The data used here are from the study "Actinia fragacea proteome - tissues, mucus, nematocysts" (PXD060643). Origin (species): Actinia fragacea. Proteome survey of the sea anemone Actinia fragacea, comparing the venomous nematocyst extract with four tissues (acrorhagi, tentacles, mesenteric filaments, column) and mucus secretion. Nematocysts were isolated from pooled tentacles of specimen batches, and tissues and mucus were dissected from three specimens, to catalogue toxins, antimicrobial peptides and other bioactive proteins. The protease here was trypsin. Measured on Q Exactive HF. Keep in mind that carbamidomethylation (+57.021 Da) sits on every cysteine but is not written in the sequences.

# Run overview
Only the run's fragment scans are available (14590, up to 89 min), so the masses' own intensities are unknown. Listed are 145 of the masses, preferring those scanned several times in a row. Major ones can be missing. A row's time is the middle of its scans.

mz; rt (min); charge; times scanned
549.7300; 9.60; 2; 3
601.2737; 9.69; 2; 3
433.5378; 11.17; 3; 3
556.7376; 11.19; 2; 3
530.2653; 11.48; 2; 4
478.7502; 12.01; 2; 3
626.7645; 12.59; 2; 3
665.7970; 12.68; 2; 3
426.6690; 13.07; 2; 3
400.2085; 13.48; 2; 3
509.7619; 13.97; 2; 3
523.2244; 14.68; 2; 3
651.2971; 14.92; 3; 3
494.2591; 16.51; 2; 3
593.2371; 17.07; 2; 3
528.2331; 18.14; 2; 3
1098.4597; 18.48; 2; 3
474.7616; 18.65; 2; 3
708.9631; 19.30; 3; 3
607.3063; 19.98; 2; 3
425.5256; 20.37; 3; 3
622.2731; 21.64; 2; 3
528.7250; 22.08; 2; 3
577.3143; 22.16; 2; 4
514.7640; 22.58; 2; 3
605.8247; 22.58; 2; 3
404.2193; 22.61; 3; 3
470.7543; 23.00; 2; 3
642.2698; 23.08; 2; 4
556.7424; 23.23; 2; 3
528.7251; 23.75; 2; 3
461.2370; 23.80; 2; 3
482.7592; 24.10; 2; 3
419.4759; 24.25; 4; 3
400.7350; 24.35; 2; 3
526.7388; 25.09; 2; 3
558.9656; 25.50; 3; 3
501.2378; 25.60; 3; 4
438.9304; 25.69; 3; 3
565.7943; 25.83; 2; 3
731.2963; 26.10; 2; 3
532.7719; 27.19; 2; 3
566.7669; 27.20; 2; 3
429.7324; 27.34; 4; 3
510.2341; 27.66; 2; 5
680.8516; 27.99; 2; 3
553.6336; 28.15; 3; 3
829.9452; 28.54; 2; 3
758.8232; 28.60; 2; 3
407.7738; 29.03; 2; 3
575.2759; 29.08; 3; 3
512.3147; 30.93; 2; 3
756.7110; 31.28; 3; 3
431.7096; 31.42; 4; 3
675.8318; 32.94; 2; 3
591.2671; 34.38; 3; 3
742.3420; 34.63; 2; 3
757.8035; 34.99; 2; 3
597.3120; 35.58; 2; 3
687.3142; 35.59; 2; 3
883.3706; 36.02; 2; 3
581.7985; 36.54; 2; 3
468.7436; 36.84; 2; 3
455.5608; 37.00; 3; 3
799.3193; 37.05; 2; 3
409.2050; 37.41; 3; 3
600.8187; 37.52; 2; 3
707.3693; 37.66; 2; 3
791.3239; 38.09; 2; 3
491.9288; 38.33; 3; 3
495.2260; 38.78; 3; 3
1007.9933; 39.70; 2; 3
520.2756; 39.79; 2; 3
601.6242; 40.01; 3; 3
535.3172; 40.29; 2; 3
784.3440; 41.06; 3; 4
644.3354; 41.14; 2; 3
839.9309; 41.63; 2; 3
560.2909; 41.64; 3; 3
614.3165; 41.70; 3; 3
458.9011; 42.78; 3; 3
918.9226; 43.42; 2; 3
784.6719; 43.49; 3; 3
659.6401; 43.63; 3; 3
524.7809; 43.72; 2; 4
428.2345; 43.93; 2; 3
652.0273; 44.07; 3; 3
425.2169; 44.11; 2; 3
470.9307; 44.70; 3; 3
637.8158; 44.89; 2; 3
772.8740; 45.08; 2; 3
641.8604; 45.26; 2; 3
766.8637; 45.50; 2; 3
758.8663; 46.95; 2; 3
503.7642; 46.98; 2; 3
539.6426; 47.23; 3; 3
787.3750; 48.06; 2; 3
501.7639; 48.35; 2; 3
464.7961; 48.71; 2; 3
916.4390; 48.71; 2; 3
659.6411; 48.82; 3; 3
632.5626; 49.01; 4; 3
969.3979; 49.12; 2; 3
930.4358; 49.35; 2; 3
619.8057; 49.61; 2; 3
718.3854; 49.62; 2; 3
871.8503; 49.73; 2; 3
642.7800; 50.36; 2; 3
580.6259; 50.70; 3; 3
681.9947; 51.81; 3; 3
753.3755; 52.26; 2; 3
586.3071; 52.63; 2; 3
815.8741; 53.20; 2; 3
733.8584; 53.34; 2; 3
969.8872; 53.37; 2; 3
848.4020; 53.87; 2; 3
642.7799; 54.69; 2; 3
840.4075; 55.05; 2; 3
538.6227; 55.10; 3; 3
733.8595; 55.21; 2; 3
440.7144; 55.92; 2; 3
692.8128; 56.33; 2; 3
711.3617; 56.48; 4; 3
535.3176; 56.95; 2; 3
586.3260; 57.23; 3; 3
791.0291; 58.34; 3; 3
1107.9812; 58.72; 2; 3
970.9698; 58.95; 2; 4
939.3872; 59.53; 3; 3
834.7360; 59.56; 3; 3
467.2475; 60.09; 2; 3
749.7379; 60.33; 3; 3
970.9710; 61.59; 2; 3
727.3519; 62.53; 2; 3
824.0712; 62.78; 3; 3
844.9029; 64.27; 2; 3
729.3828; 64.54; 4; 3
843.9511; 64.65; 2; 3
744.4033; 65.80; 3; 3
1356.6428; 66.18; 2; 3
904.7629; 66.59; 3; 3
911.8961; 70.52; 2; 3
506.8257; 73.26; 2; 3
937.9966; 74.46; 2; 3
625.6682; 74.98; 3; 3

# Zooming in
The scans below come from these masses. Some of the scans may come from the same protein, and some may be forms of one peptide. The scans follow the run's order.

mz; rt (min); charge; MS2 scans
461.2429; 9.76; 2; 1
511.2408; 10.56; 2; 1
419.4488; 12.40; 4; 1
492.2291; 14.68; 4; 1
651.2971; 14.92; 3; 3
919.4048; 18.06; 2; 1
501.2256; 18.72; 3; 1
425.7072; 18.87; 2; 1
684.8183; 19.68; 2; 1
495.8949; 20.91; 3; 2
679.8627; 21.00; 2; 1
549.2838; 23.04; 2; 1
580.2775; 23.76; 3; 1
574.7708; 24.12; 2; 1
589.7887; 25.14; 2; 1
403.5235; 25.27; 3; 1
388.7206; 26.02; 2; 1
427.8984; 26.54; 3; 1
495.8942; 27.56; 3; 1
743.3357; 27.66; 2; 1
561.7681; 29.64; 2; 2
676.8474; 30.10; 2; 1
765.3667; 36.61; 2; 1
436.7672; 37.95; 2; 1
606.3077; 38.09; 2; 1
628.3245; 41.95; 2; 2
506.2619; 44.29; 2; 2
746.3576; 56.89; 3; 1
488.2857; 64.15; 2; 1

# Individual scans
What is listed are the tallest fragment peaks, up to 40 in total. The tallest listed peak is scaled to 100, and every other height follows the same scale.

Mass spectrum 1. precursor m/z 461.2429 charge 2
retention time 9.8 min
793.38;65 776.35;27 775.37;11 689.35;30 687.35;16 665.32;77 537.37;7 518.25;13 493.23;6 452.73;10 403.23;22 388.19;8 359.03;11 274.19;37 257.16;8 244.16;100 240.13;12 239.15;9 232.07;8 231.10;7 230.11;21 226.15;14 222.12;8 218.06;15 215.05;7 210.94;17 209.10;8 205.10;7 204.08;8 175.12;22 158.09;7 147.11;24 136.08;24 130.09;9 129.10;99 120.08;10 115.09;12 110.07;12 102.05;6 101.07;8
Top candidate: KQFDEVR [very strong, 99%]
Peak annotations: [(175.12, "y1"), (274.19, "y2"), (403.23, "y3"), (518.25, "y4"), (665.32, "y5"), (793.38, "y6"), (257.16, "b2"), (158.09, "y1-NH3"), (775.37, "y6-H2O"), (776.35, "y6-NH3"), (388.19, "y6-H2O^2+"), (239.15, "b2-H2O"), (240.13, "b2-NH3"), (452.73, "precursor-NH3^2+"), (101.07, "immonium Q"), (102.05, "immonium E"), (120.08, "immonium F")]

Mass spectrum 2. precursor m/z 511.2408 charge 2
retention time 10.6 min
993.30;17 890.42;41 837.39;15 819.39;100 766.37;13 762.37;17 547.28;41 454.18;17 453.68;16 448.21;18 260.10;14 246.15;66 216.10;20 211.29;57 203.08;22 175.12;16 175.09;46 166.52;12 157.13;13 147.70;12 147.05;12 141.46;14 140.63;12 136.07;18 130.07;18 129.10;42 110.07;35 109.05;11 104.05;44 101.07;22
Top candidate: MAGSQVSDAR [very strong, 99%]
Peak annotations: [(175.12, "y1"), (246.15, "y2"), (448.21, "y4"), (547.28, "y5"), (762.37, "y7"), (819.39, "y8"), (890.42, "y9"), (203.08, "b2"), (260.10, "b3"), (175.09, "a2"), (216.10, "int SQ"), (101.07, "immonium Q"), (104.05, "immonium M")]

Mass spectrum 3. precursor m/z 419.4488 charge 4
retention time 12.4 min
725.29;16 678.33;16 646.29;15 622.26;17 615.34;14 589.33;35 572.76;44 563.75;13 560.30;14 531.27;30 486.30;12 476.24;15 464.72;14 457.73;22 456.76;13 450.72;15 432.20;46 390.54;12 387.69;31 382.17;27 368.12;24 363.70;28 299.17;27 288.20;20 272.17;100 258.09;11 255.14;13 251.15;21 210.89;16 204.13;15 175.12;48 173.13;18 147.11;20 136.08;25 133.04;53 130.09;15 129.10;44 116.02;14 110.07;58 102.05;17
Top candidate: DDHVARPHTDVCPR [very strong, 99%]
Peak annotations: [(175.12, "y1"), (272.17, "y2"), (432.20, "y3"), (531.27, "y4"), (646.29, "y5"), (368.12, "b3"), (464.72, "b8^2+"), (572.76, "b10^2+"), (382.17, "b10^3+"), (255.14, "y2-NH3"), (563.75, "b10-H2O^2+"), (258.09, "int CP"), (110.07, "immonium H"), (133.04, "immonium C(cam)")]

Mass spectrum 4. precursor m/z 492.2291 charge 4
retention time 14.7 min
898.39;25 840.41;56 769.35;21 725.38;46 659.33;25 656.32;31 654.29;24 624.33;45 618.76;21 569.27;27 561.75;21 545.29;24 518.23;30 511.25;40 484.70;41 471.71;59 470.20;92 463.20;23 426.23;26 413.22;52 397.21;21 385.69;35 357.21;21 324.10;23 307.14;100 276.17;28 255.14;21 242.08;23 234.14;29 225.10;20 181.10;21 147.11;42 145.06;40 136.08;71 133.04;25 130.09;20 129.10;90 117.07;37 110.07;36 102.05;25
Top candidate: KLDSTNANSHEGE[Methyl]VYCK [strong, 85%]
Peak annotations: [(147.11, "y1"), (307.14, "y2"), (470.20, "y3"), (569.27, "y4"), (769.35, "y6"), (898.39, "y7"), (518.23, "y8^2+"), (561.75, "y9^2+"), (618.76, "y10^2+"), (654.29, "y11^2+"), (357.21, "b3"), (545.29, "b5"), (659.33, "b6"), (129.10, "y1-H2O"), (130.09, "y1-NH3"), (426.23, "b4-H2O"), (225.10, "int SH"), (324.10, "int YC"), (102.05, "immonium E"), (110.07, "immonium H"), (133.04, "immonium C(cam)"), (136.08, "immonium Y")]

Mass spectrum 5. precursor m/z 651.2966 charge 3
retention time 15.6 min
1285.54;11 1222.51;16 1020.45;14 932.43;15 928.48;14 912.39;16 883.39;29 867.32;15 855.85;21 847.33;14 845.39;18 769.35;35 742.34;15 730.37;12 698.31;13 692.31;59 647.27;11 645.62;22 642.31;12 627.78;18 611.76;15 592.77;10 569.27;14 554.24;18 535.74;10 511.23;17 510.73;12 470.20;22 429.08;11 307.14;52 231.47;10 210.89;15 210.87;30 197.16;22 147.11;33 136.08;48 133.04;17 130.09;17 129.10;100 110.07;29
Relative to scan 4, the neutral mass is about 14.02 Da lighter. Shared peaks include scan 4's y1, y2, y3 and y4. Moved by the same mass, divided by the ion's charge: that scan's y10^2+ to 611.76, y11^2+ to 647.27.
Top candidate: KLDSTNANSHEGEVYCK [very strong, 99%]
Peak annotations: [(147.11, "y1"), (307.14, "y2"), (470.20, "y3"), (569.27, "y4"), (698.31, "y5"), (1222.51, "y10"), (611.76, "y10^2+"), (647.27, "y11^2+"), (855.85, "y15^2+"), (912.39, "y16^2+"), (730.37, "b7"), (627.78, "b12^2+"), (692.31, "b13^2+"), (129.10, "y1-H2O"), (130.09, "y1-NH3"), (847.33, "y15-NH3^2+"), (642.31, "b6-NH3"), (645.62, "precursor-NH3^3+"), (110.07, "immonium H"), (133.04, "immonium C(cam)"), (136.08, "immonium Y")]

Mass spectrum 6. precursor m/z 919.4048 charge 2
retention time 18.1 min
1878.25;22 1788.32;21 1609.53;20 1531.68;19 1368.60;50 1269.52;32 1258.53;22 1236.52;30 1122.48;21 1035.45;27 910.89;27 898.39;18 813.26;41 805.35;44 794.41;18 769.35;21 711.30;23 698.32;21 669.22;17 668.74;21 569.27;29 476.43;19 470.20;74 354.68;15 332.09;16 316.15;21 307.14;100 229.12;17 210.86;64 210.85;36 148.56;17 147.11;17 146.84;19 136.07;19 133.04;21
Relative to scan 4, the neutral mass is about 128.09 Da lighter. Recurring here: scan 4's y1, y2, y3, y4, y6 and y7. Shifted by that mass: scan 4's b3 to 229.12 (b2 here).
Top candidate: LDSTNANSHEGE[Methyl]VYCK [moderate, 80%] or LDSTNANSHE[Methyl]GEVYCK [very weak, 5%]
Positional isomers that this scan does not fully resolve.
Peak annotations (best match): [(147.11, "y1"), (307.14, "y2"), (470.20, "y3"), (569.27, "y4"), (769.35, "y6"), (898.39, "y7"), (1035.45, "y8"), (1122.48, "y9"), (1236.52, "y10"), (711.30, "y12^2+"), (805.35, "y14^2+"), (229.12, "b2"), (316.15, "b3"), (1269.52, "b12"), (1368.60, "b13"), (698.32, "b7-H2O"), (910.89, "precursor-NH3^2+"), (133.04, "immonium C(cam)"), (136.07, "immonium Y")]

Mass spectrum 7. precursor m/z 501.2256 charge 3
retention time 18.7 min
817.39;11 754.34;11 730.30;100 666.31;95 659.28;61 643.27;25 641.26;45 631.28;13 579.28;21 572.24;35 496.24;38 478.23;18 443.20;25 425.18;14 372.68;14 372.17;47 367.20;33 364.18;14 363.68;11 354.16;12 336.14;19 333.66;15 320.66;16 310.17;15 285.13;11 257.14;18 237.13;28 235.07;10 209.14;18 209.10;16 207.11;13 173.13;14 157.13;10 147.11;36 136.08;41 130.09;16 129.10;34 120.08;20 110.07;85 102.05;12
Top candidate: AYHAESISM[Oxidation]EGYK [very strong, 99%]
Peak annotations: [(147.11, "y1"), (310.17, "y2"), (367.20, "y3"), (496.24, "y4"), (643.27, "y5"), (730.30, "y6"), (372.17, "b3"), (443.20, "b4"), (572.24, "b5"), (659.28, "b6"), (129.10, "y1-H2O"), (130.09, "y1-NH3"), (478.23, "y4-H2O"), (579.28, "y5-CH4SO"), (666.31, "y6-CH4SO"), (354.16, "b3-H2O"), (641.26, "b6-H2O"), (754.34, "b7-H2O"), (207.11, "a2"), (209.10, "int HA"), (235.07, "int SM[Oxidation]"), (425.18, "int HAES"), (102.05, "immonium E"), (110.07, "immonium H"), (136.08, "immonium Y")]

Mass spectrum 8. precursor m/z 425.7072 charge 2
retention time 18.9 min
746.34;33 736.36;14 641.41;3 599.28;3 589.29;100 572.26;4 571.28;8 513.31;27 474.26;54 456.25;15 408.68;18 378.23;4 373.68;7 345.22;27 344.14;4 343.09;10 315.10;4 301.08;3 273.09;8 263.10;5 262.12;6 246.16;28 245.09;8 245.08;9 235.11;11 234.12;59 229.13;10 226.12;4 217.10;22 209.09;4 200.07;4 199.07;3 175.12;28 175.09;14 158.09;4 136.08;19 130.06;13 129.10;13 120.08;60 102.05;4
Top candidate: NFDEVAR [very strong, 99%]
Peak annotations: [(175.12, "y1"), (246.16, "y2"), (345.22, "y3"), (474.26, "y4"), (589.29, "y5"), (736.36, "y6"), (262.12, "b2"), (158.09, "y1-NH3"), (229.13, "y2-NH3"), (456.25, "y4-H2O"), (571.28, "y5-H2O"), (572.26, "y5-NH3"), (245.09, "b2-NH3"), (234.12, "a2"), (235.11, "int FD-CO"), (245.08, "int DE"), (263.10, "int FD"), (344.14, "int DEV"), (102.05, "immonium E"), (120.08, "immonium F")]

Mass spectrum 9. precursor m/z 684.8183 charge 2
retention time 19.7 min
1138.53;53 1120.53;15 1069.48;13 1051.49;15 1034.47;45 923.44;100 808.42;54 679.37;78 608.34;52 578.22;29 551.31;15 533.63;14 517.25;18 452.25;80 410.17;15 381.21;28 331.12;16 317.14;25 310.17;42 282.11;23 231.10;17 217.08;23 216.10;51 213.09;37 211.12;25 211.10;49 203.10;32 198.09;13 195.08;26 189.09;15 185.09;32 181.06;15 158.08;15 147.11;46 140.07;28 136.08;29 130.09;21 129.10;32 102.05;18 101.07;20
Top candidate: ETSQDEAGVAAYK [very strong, 99%]
Peak annotations: [(147.11, "y1"), (310.17, "y2"), (381.21, "y3"), (452.25, "y4"), (551.31, "y5"), (608.34, "y6"), (679.37, "y7"), (808.42, "y8"), (923.44, "y9"), (1051.49, "y10"), (1138.53, "y11"), (231.10, "b2"), (129.10, "y1-H2O"), (130.09, "y1-NH3"), (1034.47, "y10-NH3"), (517.25, "y10-H2O^2+"), (213.09, "b2-H2O"), (102.05, "a1"), (203.10, "a2"), (189.09, "int TS"), (198.09, "int SQ-H2O"), (216.10, "int SQ"), (317.14, "int TSQ"), (331.12, "int SQD"), (101.07, "immonium Q"), (136.08, "immonium Y")]

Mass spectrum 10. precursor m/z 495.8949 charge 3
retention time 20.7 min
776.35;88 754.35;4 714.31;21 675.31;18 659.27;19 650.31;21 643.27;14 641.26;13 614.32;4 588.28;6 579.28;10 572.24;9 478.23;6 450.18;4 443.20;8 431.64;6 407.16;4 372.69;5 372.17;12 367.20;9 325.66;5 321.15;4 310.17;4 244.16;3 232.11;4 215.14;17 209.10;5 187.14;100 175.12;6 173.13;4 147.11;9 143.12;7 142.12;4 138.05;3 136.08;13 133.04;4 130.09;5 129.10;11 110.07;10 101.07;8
Top candidate: AYHAESIAM[Oxidation]EGYK [strong, 85%] or AYHAESISMEGYK [very weak, 10%]
Different peptides fit this precursor.
Peak annotations (best match): [(147.11, "y1"), (310.17, "y2"), (367.20, "y3"), (643.27, "y5"), (714.31, "y6"), (372.17, "b3"), (443.20, "b4"), (572.24, "b5"), (659.27, "b6"), (129.10, "y1-H2O"), (130.09, "y1-NH3"), (478.23, "y4-H2O"), (579.28, "y5-CH4SO"), (650.31, "y6-CH4SO"), (641.26, "b6-H2O"), (754.35, "b7-H2O"), (110.07, "immonium H"), (136.08, "immonium Y")]

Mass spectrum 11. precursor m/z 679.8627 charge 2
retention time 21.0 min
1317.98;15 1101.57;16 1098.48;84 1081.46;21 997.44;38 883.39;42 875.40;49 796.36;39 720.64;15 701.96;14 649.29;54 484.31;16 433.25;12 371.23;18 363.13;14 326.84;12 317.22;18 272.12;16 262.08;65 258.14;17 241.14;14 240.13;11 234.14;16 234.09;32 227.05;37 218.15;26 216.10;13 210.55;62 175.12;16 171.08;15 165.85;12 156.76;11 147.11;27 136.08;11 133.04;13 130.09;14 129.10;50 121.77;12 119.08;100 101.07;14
Top candidate: KEILPDDGTGVSK [strong, 90%]
Peak annotations: [(147.11, "y1"), (234.14, "y2"), (875.40, "y9"), (1101.57, "y11"), (258.14, "b2"), (371.23, "b3"), (484.31, "b4"), (129.10, "y1-H2O"), (130.09, "y1-NH3"), (240.13, "b2-H2O")]

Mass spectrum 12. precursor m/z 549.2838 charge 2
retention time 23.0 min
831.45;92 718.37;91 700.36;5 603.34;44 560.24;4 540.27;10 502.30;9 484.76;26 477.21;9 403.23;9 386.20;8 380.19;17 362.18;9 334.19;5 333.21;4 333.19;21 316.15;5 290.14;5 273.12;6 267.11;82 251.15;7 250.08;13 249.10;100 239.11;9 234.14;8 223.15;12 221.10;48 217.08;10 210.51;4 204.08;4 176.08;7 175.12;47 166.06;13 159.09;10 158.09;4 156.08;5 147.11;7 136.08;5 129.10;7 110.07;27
Top candidate: EHIDTVLDR [very strong, 99%]
Peak annotations: [(175.12, "y1"), (290.14, "y2"), (403.23, "y3"), (502.30, "y4"), (603.34, "y5"), (718.37, "y6"), (831.45, "y7"), (484.76, "y8^2+"), (267.11, "b2"), (380.19, "b3"), (158.09, "y1-NH3"), (273.12, "y2-NH3"), (386.20, "y3-NH3"), (700.36, "y6-H2O"), (249.10, "b2-H2O"), (362.18, "b3-H2O"), (477.21, "b4-H2O"), (239.11, "a2"), (540.27, "precursor-H2O^2+"), (217.08, "int DT"), (223.15, "int HI-CO"), (251.15, "int HI"), (316.15, "int DTV"), (110.07, "immonium H")]

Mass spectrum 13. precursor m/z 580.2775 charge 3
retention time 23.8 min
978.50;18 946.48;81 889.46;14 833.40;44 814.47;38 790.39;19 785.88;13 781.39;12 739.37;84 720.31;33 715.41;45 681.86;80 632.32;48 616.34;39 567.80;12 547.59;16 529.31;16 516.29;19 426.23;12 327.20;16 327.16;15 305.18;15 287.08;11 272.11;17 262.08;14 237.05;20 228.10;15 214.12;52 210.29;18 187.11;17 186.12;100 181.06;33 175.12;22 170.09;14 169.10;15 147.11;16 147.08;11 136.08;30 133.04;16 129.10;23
Top candidate: NM[Oxidation]DVERPTYTNLNR [very strong, 99%]
Peak annotations: [(175.12, "y1"), (516.29, "y4"), (978.50, "y8"), (567.80, "y9^2+"), (632.32, "y10^2+"), (681.86, "y11^2+"), (739.37, "y12^2+"), (262.08, "b2"), (136.08, "immonium Y")]
Probably mixed in: ASSVVVSGTPVR, 2+, precursor 579.83. Ions: y5 529.31, y6 616.34, y7 715.41, y8 814.47

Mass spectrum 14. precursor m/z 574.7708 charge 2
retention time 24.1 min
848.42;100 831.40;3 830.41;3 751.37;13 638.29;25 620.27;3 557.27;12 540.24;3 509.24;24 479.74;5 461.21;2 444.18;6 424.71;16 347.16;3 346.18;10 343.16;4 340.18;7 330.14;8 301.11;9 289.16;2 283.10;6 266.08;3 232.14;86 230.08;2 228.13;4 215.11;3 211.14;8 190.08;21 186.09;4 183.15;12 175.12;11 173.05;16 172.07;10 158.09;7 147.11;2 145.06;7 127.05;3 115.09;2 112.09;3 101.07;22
Top candidate: DGQPLEYGGGR [very strong, 99%]
Peak annotations: [(175.12, "y1"), (232.14, "y2"), (289.16, "y3"), (346.18, "y4"), (509.24, "y5"), (638.29, "y6"), (751.37, "y7"), (848.42, "y8"), (424.71, "y8^2+"), (173.05, "b2"), (301.11, "b3"), (158.09, "y1-NH3"), (215.11, "y2-NH3"), (620.27, "y6-H2O"), (830.41, "y8-H2O"), (831.40, "y8-NH3"), (479.74, "y9-H2O^2+"), (283.10, "b3-H2O"), (145.06, "a2"), (172.07, "int GGG"), (183.15, "int PL-CO"), (186.09, "int GQ"), (211.14, "int PL"), (340.18, "int PLE"), (101.07, "immonium Q"), (112.09, "immonium R-NH3")]

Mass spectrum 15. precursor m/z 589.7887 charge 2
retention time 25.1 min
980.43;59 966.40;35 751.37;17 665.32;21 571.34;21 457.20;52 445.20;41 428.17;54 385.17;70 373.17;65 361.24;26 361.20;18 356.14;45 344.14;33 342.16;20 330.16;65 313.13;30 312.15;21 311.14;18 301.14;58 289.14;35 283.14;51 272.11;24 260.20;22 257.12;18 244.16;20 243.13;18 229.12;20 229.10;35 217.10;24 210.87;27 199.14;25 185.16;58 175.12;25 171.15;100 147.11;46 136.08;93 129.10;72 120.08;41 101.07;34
Top candidate: VVDEAFENAGK [strong, 90%]
Peak annotations: [(147.11, "y1"), (665.32, "y6"), (980.43, "y9"), (199.14, "b2"), (129.10, "y1-H2O"), (171.15, "a2"), (120.08, "immonium F")]

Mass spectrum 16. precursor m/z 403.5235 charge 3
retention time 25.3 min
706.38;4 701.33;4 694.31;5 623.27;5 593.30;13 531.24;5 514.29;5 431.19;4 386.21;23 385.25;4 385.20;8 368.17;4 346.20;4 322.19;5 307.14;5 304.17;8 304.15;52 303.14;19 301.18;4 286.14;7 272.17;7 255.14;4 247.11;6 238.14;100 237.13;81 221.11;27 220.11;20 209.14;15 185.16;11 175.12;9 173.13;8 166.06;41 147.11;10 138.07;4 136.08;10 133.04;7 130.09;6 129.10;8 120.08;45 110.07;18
Top candidate: FSLCHGSLCK [very strong, 99%]
Peak annotations: [(147.11, "y1"), (307.14, "y2"), (701.33, "y6"), (431.19, "y7^2+"), (531.24, "y9^2+"), (129.10, "y1-H2O"), (130.09, "y1-NH3"), (110.07, "immonium H"), (120.08, "immonium F"), (133.04, "immonium C(cam)")]

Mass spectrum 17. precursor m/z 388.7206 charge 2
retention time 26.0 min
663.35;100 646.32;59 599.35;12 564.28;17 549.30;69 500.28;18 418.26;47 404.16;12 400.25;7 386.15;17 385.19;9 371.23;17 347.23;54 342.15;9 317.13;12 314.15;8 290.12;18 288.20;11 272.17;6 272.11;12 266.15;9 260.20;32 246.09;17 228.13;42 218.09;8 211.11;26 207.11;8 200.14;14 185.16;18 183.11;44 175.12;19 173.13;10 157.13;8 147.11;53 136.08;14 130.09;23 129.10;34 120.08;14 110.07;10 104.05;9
Top candidate: LNMASLK [very strong, 98%]
Peak annotations: [(147.11, "y1"), (260.20, "y2"), (347.23, "y3"), (418.26, "y4"), (549.30, "y5"), (663.35, "y6"), (228.13, "b2"), (129.10, "y1-H2O"), (130.09, "y1-NH3"), (400.25, "y4-H2O"), (266.15, "y5-H2O^2+"), (646.32, "y6-NH3"), (211.11, "b2-NH3"), (342.15, "b3-NH3"), (200.14, "a2"), (218.09, "int NM-CO"), (246.09, "int NM"), (272.11, "int MAS-H2O"), (290.12, "int MAS"), (317.13, "int NMA"), (404.16, "int NMAS"), (104.05, "immonium M")]

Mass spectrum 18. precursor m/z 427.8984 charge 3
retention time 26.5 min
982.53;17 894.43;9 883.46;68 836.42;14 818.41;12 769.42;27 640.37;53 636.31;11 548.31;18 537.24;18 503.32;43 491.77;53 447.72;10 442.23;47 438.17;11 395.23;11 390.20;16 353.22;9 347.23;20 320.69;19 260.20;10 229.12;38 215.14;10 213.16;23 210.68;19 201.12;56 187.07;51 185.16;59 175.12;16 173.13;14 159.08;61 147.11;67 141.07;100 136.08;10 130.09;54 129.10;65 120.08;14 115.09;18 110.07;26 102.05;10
Top candidate: ADLVNEHGVSIK [very strong, 99%]
Peak annotations: [(147.11, "y1"), (260.20, "y2"), (347.23, "y3"), (503.32, "y5"), (640.37, "y6"), (320.69, "y6^2+"), (769.42, "y7"), (883.46, "y8"), (442.23, "y8^2+"), (982.53, "y9"), (491.77, "y9^2+"), (548.31, "y10^2+"), (187.07, "b2"), (129.10, "y1-H2O"), (130.09, "y1-NH3"), (215.14, "y4-NH3^2+"), (159.08, "a2"), (173.13, "int SI-CO"), (185.16, "int LV-CO"), (201.12, "int SI"), (213.16, "int LV"), (229.12, "int DL"), (438.17, "int NEHG"), (102.05, "immonium E"), (110.07, "immonium H")]

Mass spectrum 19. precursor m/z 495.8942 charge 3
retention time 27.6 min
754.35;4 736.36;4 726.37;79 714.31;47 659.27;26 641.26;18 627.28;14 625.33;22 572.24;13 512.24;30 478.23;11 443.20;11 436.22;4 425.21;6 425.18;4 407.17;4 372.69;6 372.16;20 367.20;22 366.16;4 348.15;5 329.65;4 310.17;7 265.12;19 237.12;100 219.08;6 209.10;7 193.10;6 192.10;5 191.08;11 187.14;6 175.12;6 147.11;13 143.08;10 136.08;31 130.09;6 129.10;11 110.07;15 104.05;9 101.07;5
Relative to scan 7, the neutral mass is about 15.99 Da lighter. Shared peaks include scan 7's b3, b4, b5, b6, y1, y2 and y3. Moved by the same mass: that scan's y5 to 627.28, y6 to 714.31.
Top candidate: AYHAESISMEGYK [very strong, 99%]
Peak annotations: [(147.11, "y1"), (310.17, "y2"), (367.20, "y3"), (627.28, "y5"), (714.31, "y6"), (372.16, "b3"), (443.20, "b4"), (572.24, "b5"), (659.27, "b6"), (129.10, "y1-H2O"), (130.09, "y1-NH3"), (478.23, "y4-H2O"), (641.26, "b6-H2O"), (754.35, "b7-H2O"), (191.08, "int SM-CO"), (209.10, "int HA"), (219.08, "int SM"), (425.18, "int HAES"), (104.05, "immonium M"), (110.07, "immonium H"), (136.08, "immonium Y")]

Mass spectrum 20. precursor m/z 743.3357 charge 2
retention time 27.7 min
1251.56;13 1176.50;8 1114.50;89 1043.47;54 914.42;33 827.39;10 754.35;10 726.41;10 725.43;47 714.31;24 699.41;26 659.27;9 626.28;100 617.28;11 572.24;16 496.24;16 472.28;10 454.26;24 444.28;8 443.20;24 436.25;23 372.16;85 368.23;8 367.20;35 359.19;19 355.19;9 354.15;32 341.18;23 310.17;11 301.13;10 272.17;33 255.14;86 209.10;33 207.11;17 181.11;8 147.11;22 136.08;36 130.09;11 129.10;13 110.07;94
Same neutral mass as scan 19, in a different charge state and at about the same time. Recurring here: that scan's b3, b4, b5, b6, y1, y2, y3 and y6.
Top candidate: AYHAESISMEGYK [moderate, 75%] or AYHAESIAM[Oxidation]EGYK [very weak, 25%]
Different peptides fit this precursor.
Peak annotations (best match): [(147.11, "y1"), (310.17, "y2"), (367.20, "y3"), (496.24, "y4"), (714.31, "y6"), (827.39, "y7"), (914.42, "y8"), (1043.47, "y9"), (1114.50, "y10"), (1251.56, "y11"), (626.28, "y11^2+"), (372.16, "b3"), (443.20, "b4"), (572.24, "b5"), (659.27, "b6"), (1176.50, "b11"), (129.10, "y1-H2O"), (130.09, "y1-NH3"), (617.28, "y11-H2O^2+"), (354.15, "b3-H2O"), (754.35, "b7-H2O"), (207.11, "a2"), (181.11, "int HA-CO"), (209.10, "int HA"), (301.13, "int YH"), (110.07, "immonium H"), (136.08, "immonium Y")]

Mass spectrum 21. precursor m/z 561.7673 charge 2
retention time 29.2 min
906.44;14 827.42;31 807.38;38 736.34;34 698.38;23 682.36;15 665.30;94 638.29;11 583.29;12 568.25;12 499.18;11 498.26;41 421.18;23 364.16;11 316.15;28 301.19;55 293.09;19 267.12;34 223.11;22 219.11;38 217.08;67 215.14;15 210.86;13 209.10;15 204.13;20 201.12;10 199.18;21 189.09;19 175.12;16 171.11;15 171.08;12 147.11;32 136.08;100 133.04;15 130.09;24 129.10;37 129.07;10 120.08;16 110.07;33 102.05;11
Top candidate: TDVAAPFGGCK [very strong, 99%]
Peak annotations: [(147.11, "y1"), (364.16, "y3"), (421.18, "y4"), (568.25, "y5"), (665.30, "y6"), (736.34, "y7"), (807.38, "y8"), (906.44, "y9"), (217.08, "b2"), (316.15, "b3"), (129.10, "y1-H2O"), (130.09, "y1-NH3"), (189.09, "a2"), (120.08, "immonium F"), (133.04, "immonium C(cam)")]

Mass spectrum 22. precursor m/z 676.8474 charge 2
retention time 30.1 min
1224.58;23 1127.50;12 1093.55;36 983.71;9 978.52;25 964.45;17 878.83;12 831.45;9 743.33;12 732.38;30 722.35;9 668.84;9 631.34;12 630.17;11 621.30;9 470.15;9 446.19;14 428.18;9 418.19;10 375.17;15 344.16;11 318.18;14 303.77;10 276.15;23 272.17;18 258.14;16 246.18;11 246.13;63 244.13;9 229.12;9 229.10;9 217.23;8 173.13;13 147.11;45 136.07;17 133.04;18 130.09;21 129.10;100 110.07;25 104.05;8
Top candidate: KMDFVTNQIEK [very strong, 99%]
Peak annotations: [(147.11, "y1"), (276.15, "y2"), (631.34, "y5"), (732.38, "y6"), (831.45, "y7"), (978.52, "y8"), (1093.55, "y9"), (1224.58, "y10"), (375.17, "b3"), (621.30, "b5"), (722.35, "b6"), (964.45, "b8"), (129.10, "y1-H2O"), (130.09, "y1-NH3"), (258.14, "y2-H2O"), (344.16, "int TNQ"), (104.05, "immonium M")]

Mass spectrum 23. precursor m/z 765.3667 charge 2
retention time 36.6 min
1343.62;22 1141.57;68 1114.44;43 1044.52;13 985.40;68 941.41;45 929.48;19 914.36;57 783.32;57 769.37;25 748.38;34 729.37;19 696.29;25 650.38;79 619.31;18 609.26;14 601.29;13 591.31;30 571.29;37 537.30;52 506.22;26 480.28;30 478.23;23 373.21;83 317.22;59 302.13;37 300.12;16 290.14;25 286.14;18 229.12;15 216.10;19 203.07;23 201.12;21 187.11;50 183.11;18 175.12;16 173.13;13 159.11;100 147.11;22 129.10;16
Top candidate: SVDSPDSLENIPEK [very strong, 99%]
Peak annotations: [(147.11, "y1"), (373.21, "y3"), (729.37, "y6"), (929.48, "y8"), (1044.52, "y9"), (1141.57, "y10"), (571.29, "y10^2+"), (1343.62, "y12"), (187.11, "b2"), (302.13, "b3"), (129.10, "y1-H2O"), (159.11, "a2"), (300.12, "int DSP")]

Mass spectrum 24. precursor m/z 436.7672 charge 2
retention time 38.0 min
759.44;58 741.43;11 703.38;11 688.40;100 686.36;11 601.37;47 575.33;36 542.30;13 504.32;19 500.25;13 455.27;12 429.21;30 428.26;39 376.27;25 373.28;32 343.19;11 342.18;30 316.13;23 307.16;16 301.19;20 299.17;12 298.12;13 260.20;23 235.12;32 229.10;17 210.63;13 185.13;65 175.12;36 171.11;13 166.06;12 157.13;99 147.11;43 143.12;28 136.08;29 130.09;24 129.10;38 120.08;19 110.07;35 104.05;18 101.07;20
Top candidate: LASPMLLK [very strong, 99%]
Peak annotations: [(147.11, "y1"), (260.20, "y2"), (373.28, "y3"), (504.32, "y4"), (601.37, "y5"), (301.19, "y5^2+"), (688.40, "y6"), (759.44, "y7"), (185.13, "b2"), (500.25, "b5"), (129.10, "y1-H2O"), (130.09, "y1-NH3"), (741.43, "y7-H2O"), (157.13, "a2"), (229.10, "int PM"), (298.12, "int SPM-H2O"), (316.13, "int SPM"), (342.18, "int PML"), (429.21, "int SPML"), (455.27, "int PMLL"), (104.05, "immonium M")]

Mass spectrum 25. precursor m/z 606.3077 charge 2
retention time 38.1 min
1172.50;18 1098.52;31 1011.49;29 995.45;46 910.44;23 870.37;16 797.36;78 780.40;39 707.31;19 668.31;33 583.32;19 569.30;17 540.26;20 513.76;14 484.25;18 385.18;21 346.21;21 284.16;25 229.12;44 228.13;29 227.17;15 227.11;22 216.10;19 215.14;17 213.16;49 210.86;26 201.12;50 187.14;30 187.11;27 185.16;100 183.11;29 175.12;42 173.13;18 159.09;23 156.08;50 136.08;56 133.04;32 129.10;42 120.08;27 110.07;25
Top candidate: ISTIEQYAMR [very strong, 99%]
Peak annotations: [(175.12, "y1"), (540.26, "y4"), (668.31, "y5"), (797.36, "y6"), (910.44, "y7"), (1011.49, "y8"), (1098.52, "y9"), (201.12, "b2"), (183.11, "b2-H2O"), (284.16, "b3-H2O"), (173.13, "a2"), (136.08, "immonium Y")]

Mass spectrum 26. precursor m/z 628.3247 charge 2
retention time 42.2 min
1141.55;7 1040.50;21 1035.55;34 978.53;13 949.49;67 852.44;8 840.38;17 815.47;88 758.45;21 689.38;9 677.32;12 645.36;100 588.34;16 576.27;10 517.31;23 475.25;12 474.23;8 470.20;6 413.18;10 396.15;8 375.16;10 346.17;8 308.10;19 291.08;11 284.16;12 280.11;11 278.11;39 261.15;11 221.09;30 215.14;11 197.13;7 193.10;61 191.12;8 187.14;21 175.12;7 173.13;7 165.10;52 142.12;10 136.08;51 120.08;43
Top candidate: GYGYGLGAGALTR [very strong, 99%]
Peak annotations: [(175.12, "y1"), (517.31, "y5"), (588.34, "y6"), (645.36, "y7"), (758.45, "y8"), (815.47, "y9"), (978.53, "y10"), (1035.55, "y11"), (221.09, "b2"), (278.11, "b3"), (193.10, "a2"), (187.14, "int LT-CO"), (197.13, "int LT-H2O"), (215.14, "int LT"), (136.08, "immonium Y")]

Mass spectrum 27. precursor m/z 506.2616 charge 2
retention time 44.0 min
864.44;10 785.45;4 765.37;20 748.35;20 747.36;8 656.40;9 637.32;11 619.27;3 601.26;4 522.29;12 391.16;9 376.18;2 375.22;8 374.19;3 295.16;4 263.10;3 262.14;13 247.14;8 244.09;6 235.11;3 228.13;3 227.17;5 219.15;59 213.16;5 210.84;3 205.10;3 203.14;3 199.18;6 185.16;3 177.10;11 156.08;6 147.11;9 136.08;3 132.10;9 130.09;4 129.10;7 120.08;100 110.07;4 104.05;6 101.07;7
Top candidate: FVQDFLDK [very strong, 99%]
Peak annotations: [(147.11, "y1"), (262.14, "y2"), (375.22, "y3"), (522.29, "y4"), (637.32, "y5"), (765.37, "y6"), (864.44, "y7"), (247.14, "b2"), (129.10, "y1-H2O"), (130.09, "y1-NH3"), (747.36, "y6-H2O"), (748.35, "y6-NH3"), (374.19, "y6-H2O^2+"), (219.15, "a2"), (228.13, "int VQ"), (235.11, "int DF-CO"), (244.09, "int QD"), (263.10, "int DF"), (376.18, "int DFL"), (391.16, "int QDF"), (101.07, "immonium Q"), (120.08, "immonium F")]

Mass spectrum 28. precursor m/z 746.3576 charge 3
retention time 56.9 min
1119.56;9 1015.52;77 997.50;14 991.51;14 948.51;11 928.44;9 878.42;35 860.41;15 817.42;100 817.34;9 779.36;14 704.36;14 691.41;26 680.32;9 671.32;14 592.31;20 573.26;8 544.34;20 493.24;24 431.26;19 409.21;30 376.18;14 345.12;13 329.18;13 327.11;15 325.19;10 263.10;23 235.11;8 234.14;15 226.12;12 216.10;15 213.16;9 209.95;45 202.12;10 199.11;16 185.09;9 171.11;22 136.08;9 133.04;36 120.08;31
Top candidate: FDISQLSSPSCPTPQVCVSK [strong, 90%]
Peak annotations: [(234.14, "y2"), (493.24, "y4"), (592.31, "y5"), (817.42, "y7"), (409.21, "y7^2+"), (1015.52, "y9"), (680.32, "y12^2+"), (263.10, "b2"), (376.18, "b3"), (704.36, "b6"), (878.42, "b8"), (997.50, "y9-H2O"), (671.32, "y12-H2O^2+"), (573.26, "b5-H2O"), (860.41, "b8-H2O"), (235.11, "a2"), (171.11, "int PT-CO"), (185.09, "int SP"), (199.11, "int PT"), (216.10, "int SQ"), (226.12, "int PQ"), (325.19, "int PQV"), (327.11, "int PSC-H2O"), (329.18, "int ISQ"), (345.12, "int PSC"), (120.08, "immonium F"), (133.04, "immonium C(cam)")]

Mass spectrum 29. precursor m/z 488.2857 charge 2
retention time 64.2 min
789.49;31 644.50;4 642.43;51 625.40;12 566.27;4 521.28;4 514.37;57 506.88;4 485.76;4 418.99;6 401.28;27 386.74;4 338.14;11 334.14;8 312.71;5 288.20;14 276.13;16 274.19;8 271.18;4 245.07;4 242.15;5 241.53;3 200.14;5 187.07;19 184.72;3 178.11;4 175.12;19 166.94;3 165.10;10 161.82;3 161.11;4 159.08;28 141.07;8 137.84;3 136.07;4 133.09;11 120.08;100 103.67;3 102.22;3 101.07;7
Top candidate: DAFQLLLR [very strong, 99%]
Peak annotations: [(175.12, "y1"), (288.20, "y2"), (401.28, "y3"), (514.37, "y4"), (642.43, "y5"), (789.49, "y6"), (187.07, "b2"), (334.14, "b3"), (271.18, "y2-NH3"), (625.40, "y5-NH3"), (386.74, "y6-NH3^2+"), (159.08, "a2"), (242.15, "int QL"), (276.13, "int FQ"), (101.07, "immonium Q"), (120.08, "immonium F")]

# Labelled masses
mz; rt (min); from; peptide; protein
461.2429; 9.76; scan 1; KQFDEVR; Reticulocalbin-3 (A0A6P8HWS6)
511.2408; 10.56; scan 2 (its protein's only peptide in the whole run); MAGSQVSDAR; Protein LZIC-like (A0A6P8HHN3) (rests on one peptide)
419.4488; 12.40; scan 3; DDHVARPHTDVCPR; Cysteine and glycine-rich protein 1-like (A0A6P8IYN5)
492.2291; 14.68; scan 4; KLDSTNANSHEGE[Methyl]VYCK; Cysteine and glycine-rich protein 1-like (A0A6P8IYN5)
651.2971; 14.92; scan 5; KLDSTNANSHEGEVYCK; Cysteine and glycine-rich protein 1-like (A0A6P8IYN5)
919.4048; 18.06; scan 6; LDSTNANSHEGE[Methyl]VYCK (site uncertain); Cysteine and glycine-rich protein 1-like (A0A6P8IYN5)
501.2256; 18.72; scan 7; AYHAESISM[Oxidation]EGYK; Cysteine and glycine-rich protein 1-like (A0A6P8IYN5)
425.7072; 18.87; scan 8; NFDEVAR; Protein disulfide-isomerase (A0A6P8I2E5)
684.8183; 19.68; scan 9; ETSQDEAGVAAYK; Gelsolin, cytoplasmic-like (A0A6P8HEW3)
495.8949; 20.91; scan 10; AYHAESIAM[Oxidation]EGYK; Cysteine and glycine-rich protein 1-like (A0A6P8IYN5)
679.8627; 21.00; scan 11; KEILPDDGTGVSK; Gelsolin, cytoplasmic-like (A0A6P8HEW3)
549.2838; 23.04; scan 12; EHIDTVLDR; a variant or close relative of Tubulin alpha chain (A0A6P8HZX0)
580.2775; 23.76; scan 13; NM[Oxidation]DVERPTYTNLNR; a variant or close relative of Tubulin alpha chain (A0A6P8HZX0)
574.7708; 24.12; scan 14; DGQPLEYGGGR; Protein disulfide-isomerase (A0A6P8I2E5)
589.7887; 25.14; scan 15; VVDEAFENAGK; Gelsolin, cytoplasmic-like (A0A6P8HEW3)
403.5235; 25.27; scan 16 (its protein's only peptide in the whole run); FSLCHGSLCK; Uncharacterized protein LOC116299336 (A0A6P8I9C2) (rests on one peptide)
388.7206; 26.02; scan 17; LNMASLK; Hemicentin-1-like (A0A6P8I5H0)
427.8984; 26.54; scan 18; ADLVNEHGVSIK; Hemicentin-1-like (A0A6P8I5H0)
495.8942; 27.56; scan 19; AYHAESISMEGYK; Cysteine and glycine-rich protein 1-like (A0A6P8IYN5)
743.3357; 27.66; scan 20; AYHAESISMEGYK (uncertain); Cysteine and glycine-rich protein 1-like (A0A6P8IYN5), if the peptide is right
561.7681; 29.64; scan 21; TDVAAPFGGCK; 10-formyltetrahydrofolate dehydrogenase (A0A6P8IXC6)
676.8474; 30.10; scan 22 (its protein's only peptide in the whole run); KMDFVTNQIEK; Prefoldin subunit 5-like isoform X1 (A0A6P8HGW3) (rests on one peptide)
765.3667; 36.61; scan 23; SVDSPDSLENIPEK; Ras-like GTP-binding protein RHO (A0A6P8IVC8)
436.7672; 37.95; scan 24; LASPMLLK; Protein/nucleic acid deglycase DJ-1-like (A0A6P8J3W3)
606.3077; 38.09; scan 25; ISTIEQYAMR; T-complex protein 1 subunit epsilon (A0A6P8I3I3)
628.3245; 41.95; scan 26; GYGYGLGAGALTR; Cysteine and glycine-rich protein 1-like (A0A6P8IYN5)
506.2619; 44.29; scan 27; FVQDFLDK; Protein disulfide-isomerase (A0A6P8I2E5)
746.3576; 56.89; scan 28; FDISQLSSPSCPTPQVCVSK; Choline transporter-like protein (A0A6P8J2K5)
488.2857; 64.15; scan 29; DAFQLLLR; Choline transporter-like protein (A0A6P8J2K5)

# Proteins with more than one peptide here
- Scans 3, 4, 5, 6, 7, 10, 19 and 26: 6 peptides of Cysteine and glycine-rich protein 1-like (LOC116306377, A0A6P8IYN5, Actinia tenebrosa). These scans cover residues 5-18, 23-35, 76-88, 156-168 and 182-198 of its 223 residues. Scan 20 may belong here too.
- Scans 8, 14 and 27: 3 peptides of Protein disulfide-isomerase (LOC116295368, A0A6P8I2E5, Actinia tenebrosa). These scans cover residues 107-117, 339-346 and 373-379 of its 517 residues.
- Scans 9, 11 and 15: 3 peptides of Gelsolin, cytoplasmic-like (LOC116290617, A0A6P8HEW3, Actinia tenebrosa). These scans cover residues 2-12, 66-78 and 383-395 of its 828 residues.
- Scans 12 and 13: 2 peptides of Tubulin alpha chain (LOC116296994, A0A6P8HZX0, Actinia tenebrosa) or of its close relatives.
- Scans 17 and 18: 2 peptides of Hemicentin-1-like (LOC116296164, A0A6P8I5H0, Actinia tenebrosa). These scans cover residues 728-746 of its 894 residues.
- Scans 28 and 29: 2 peptides of Choline transporter-like protein (LOC116308009, A0A6P8J2K5, Actinia tenebrosa). These scans cover residues 105-124 and 576-583 of its 716 residues.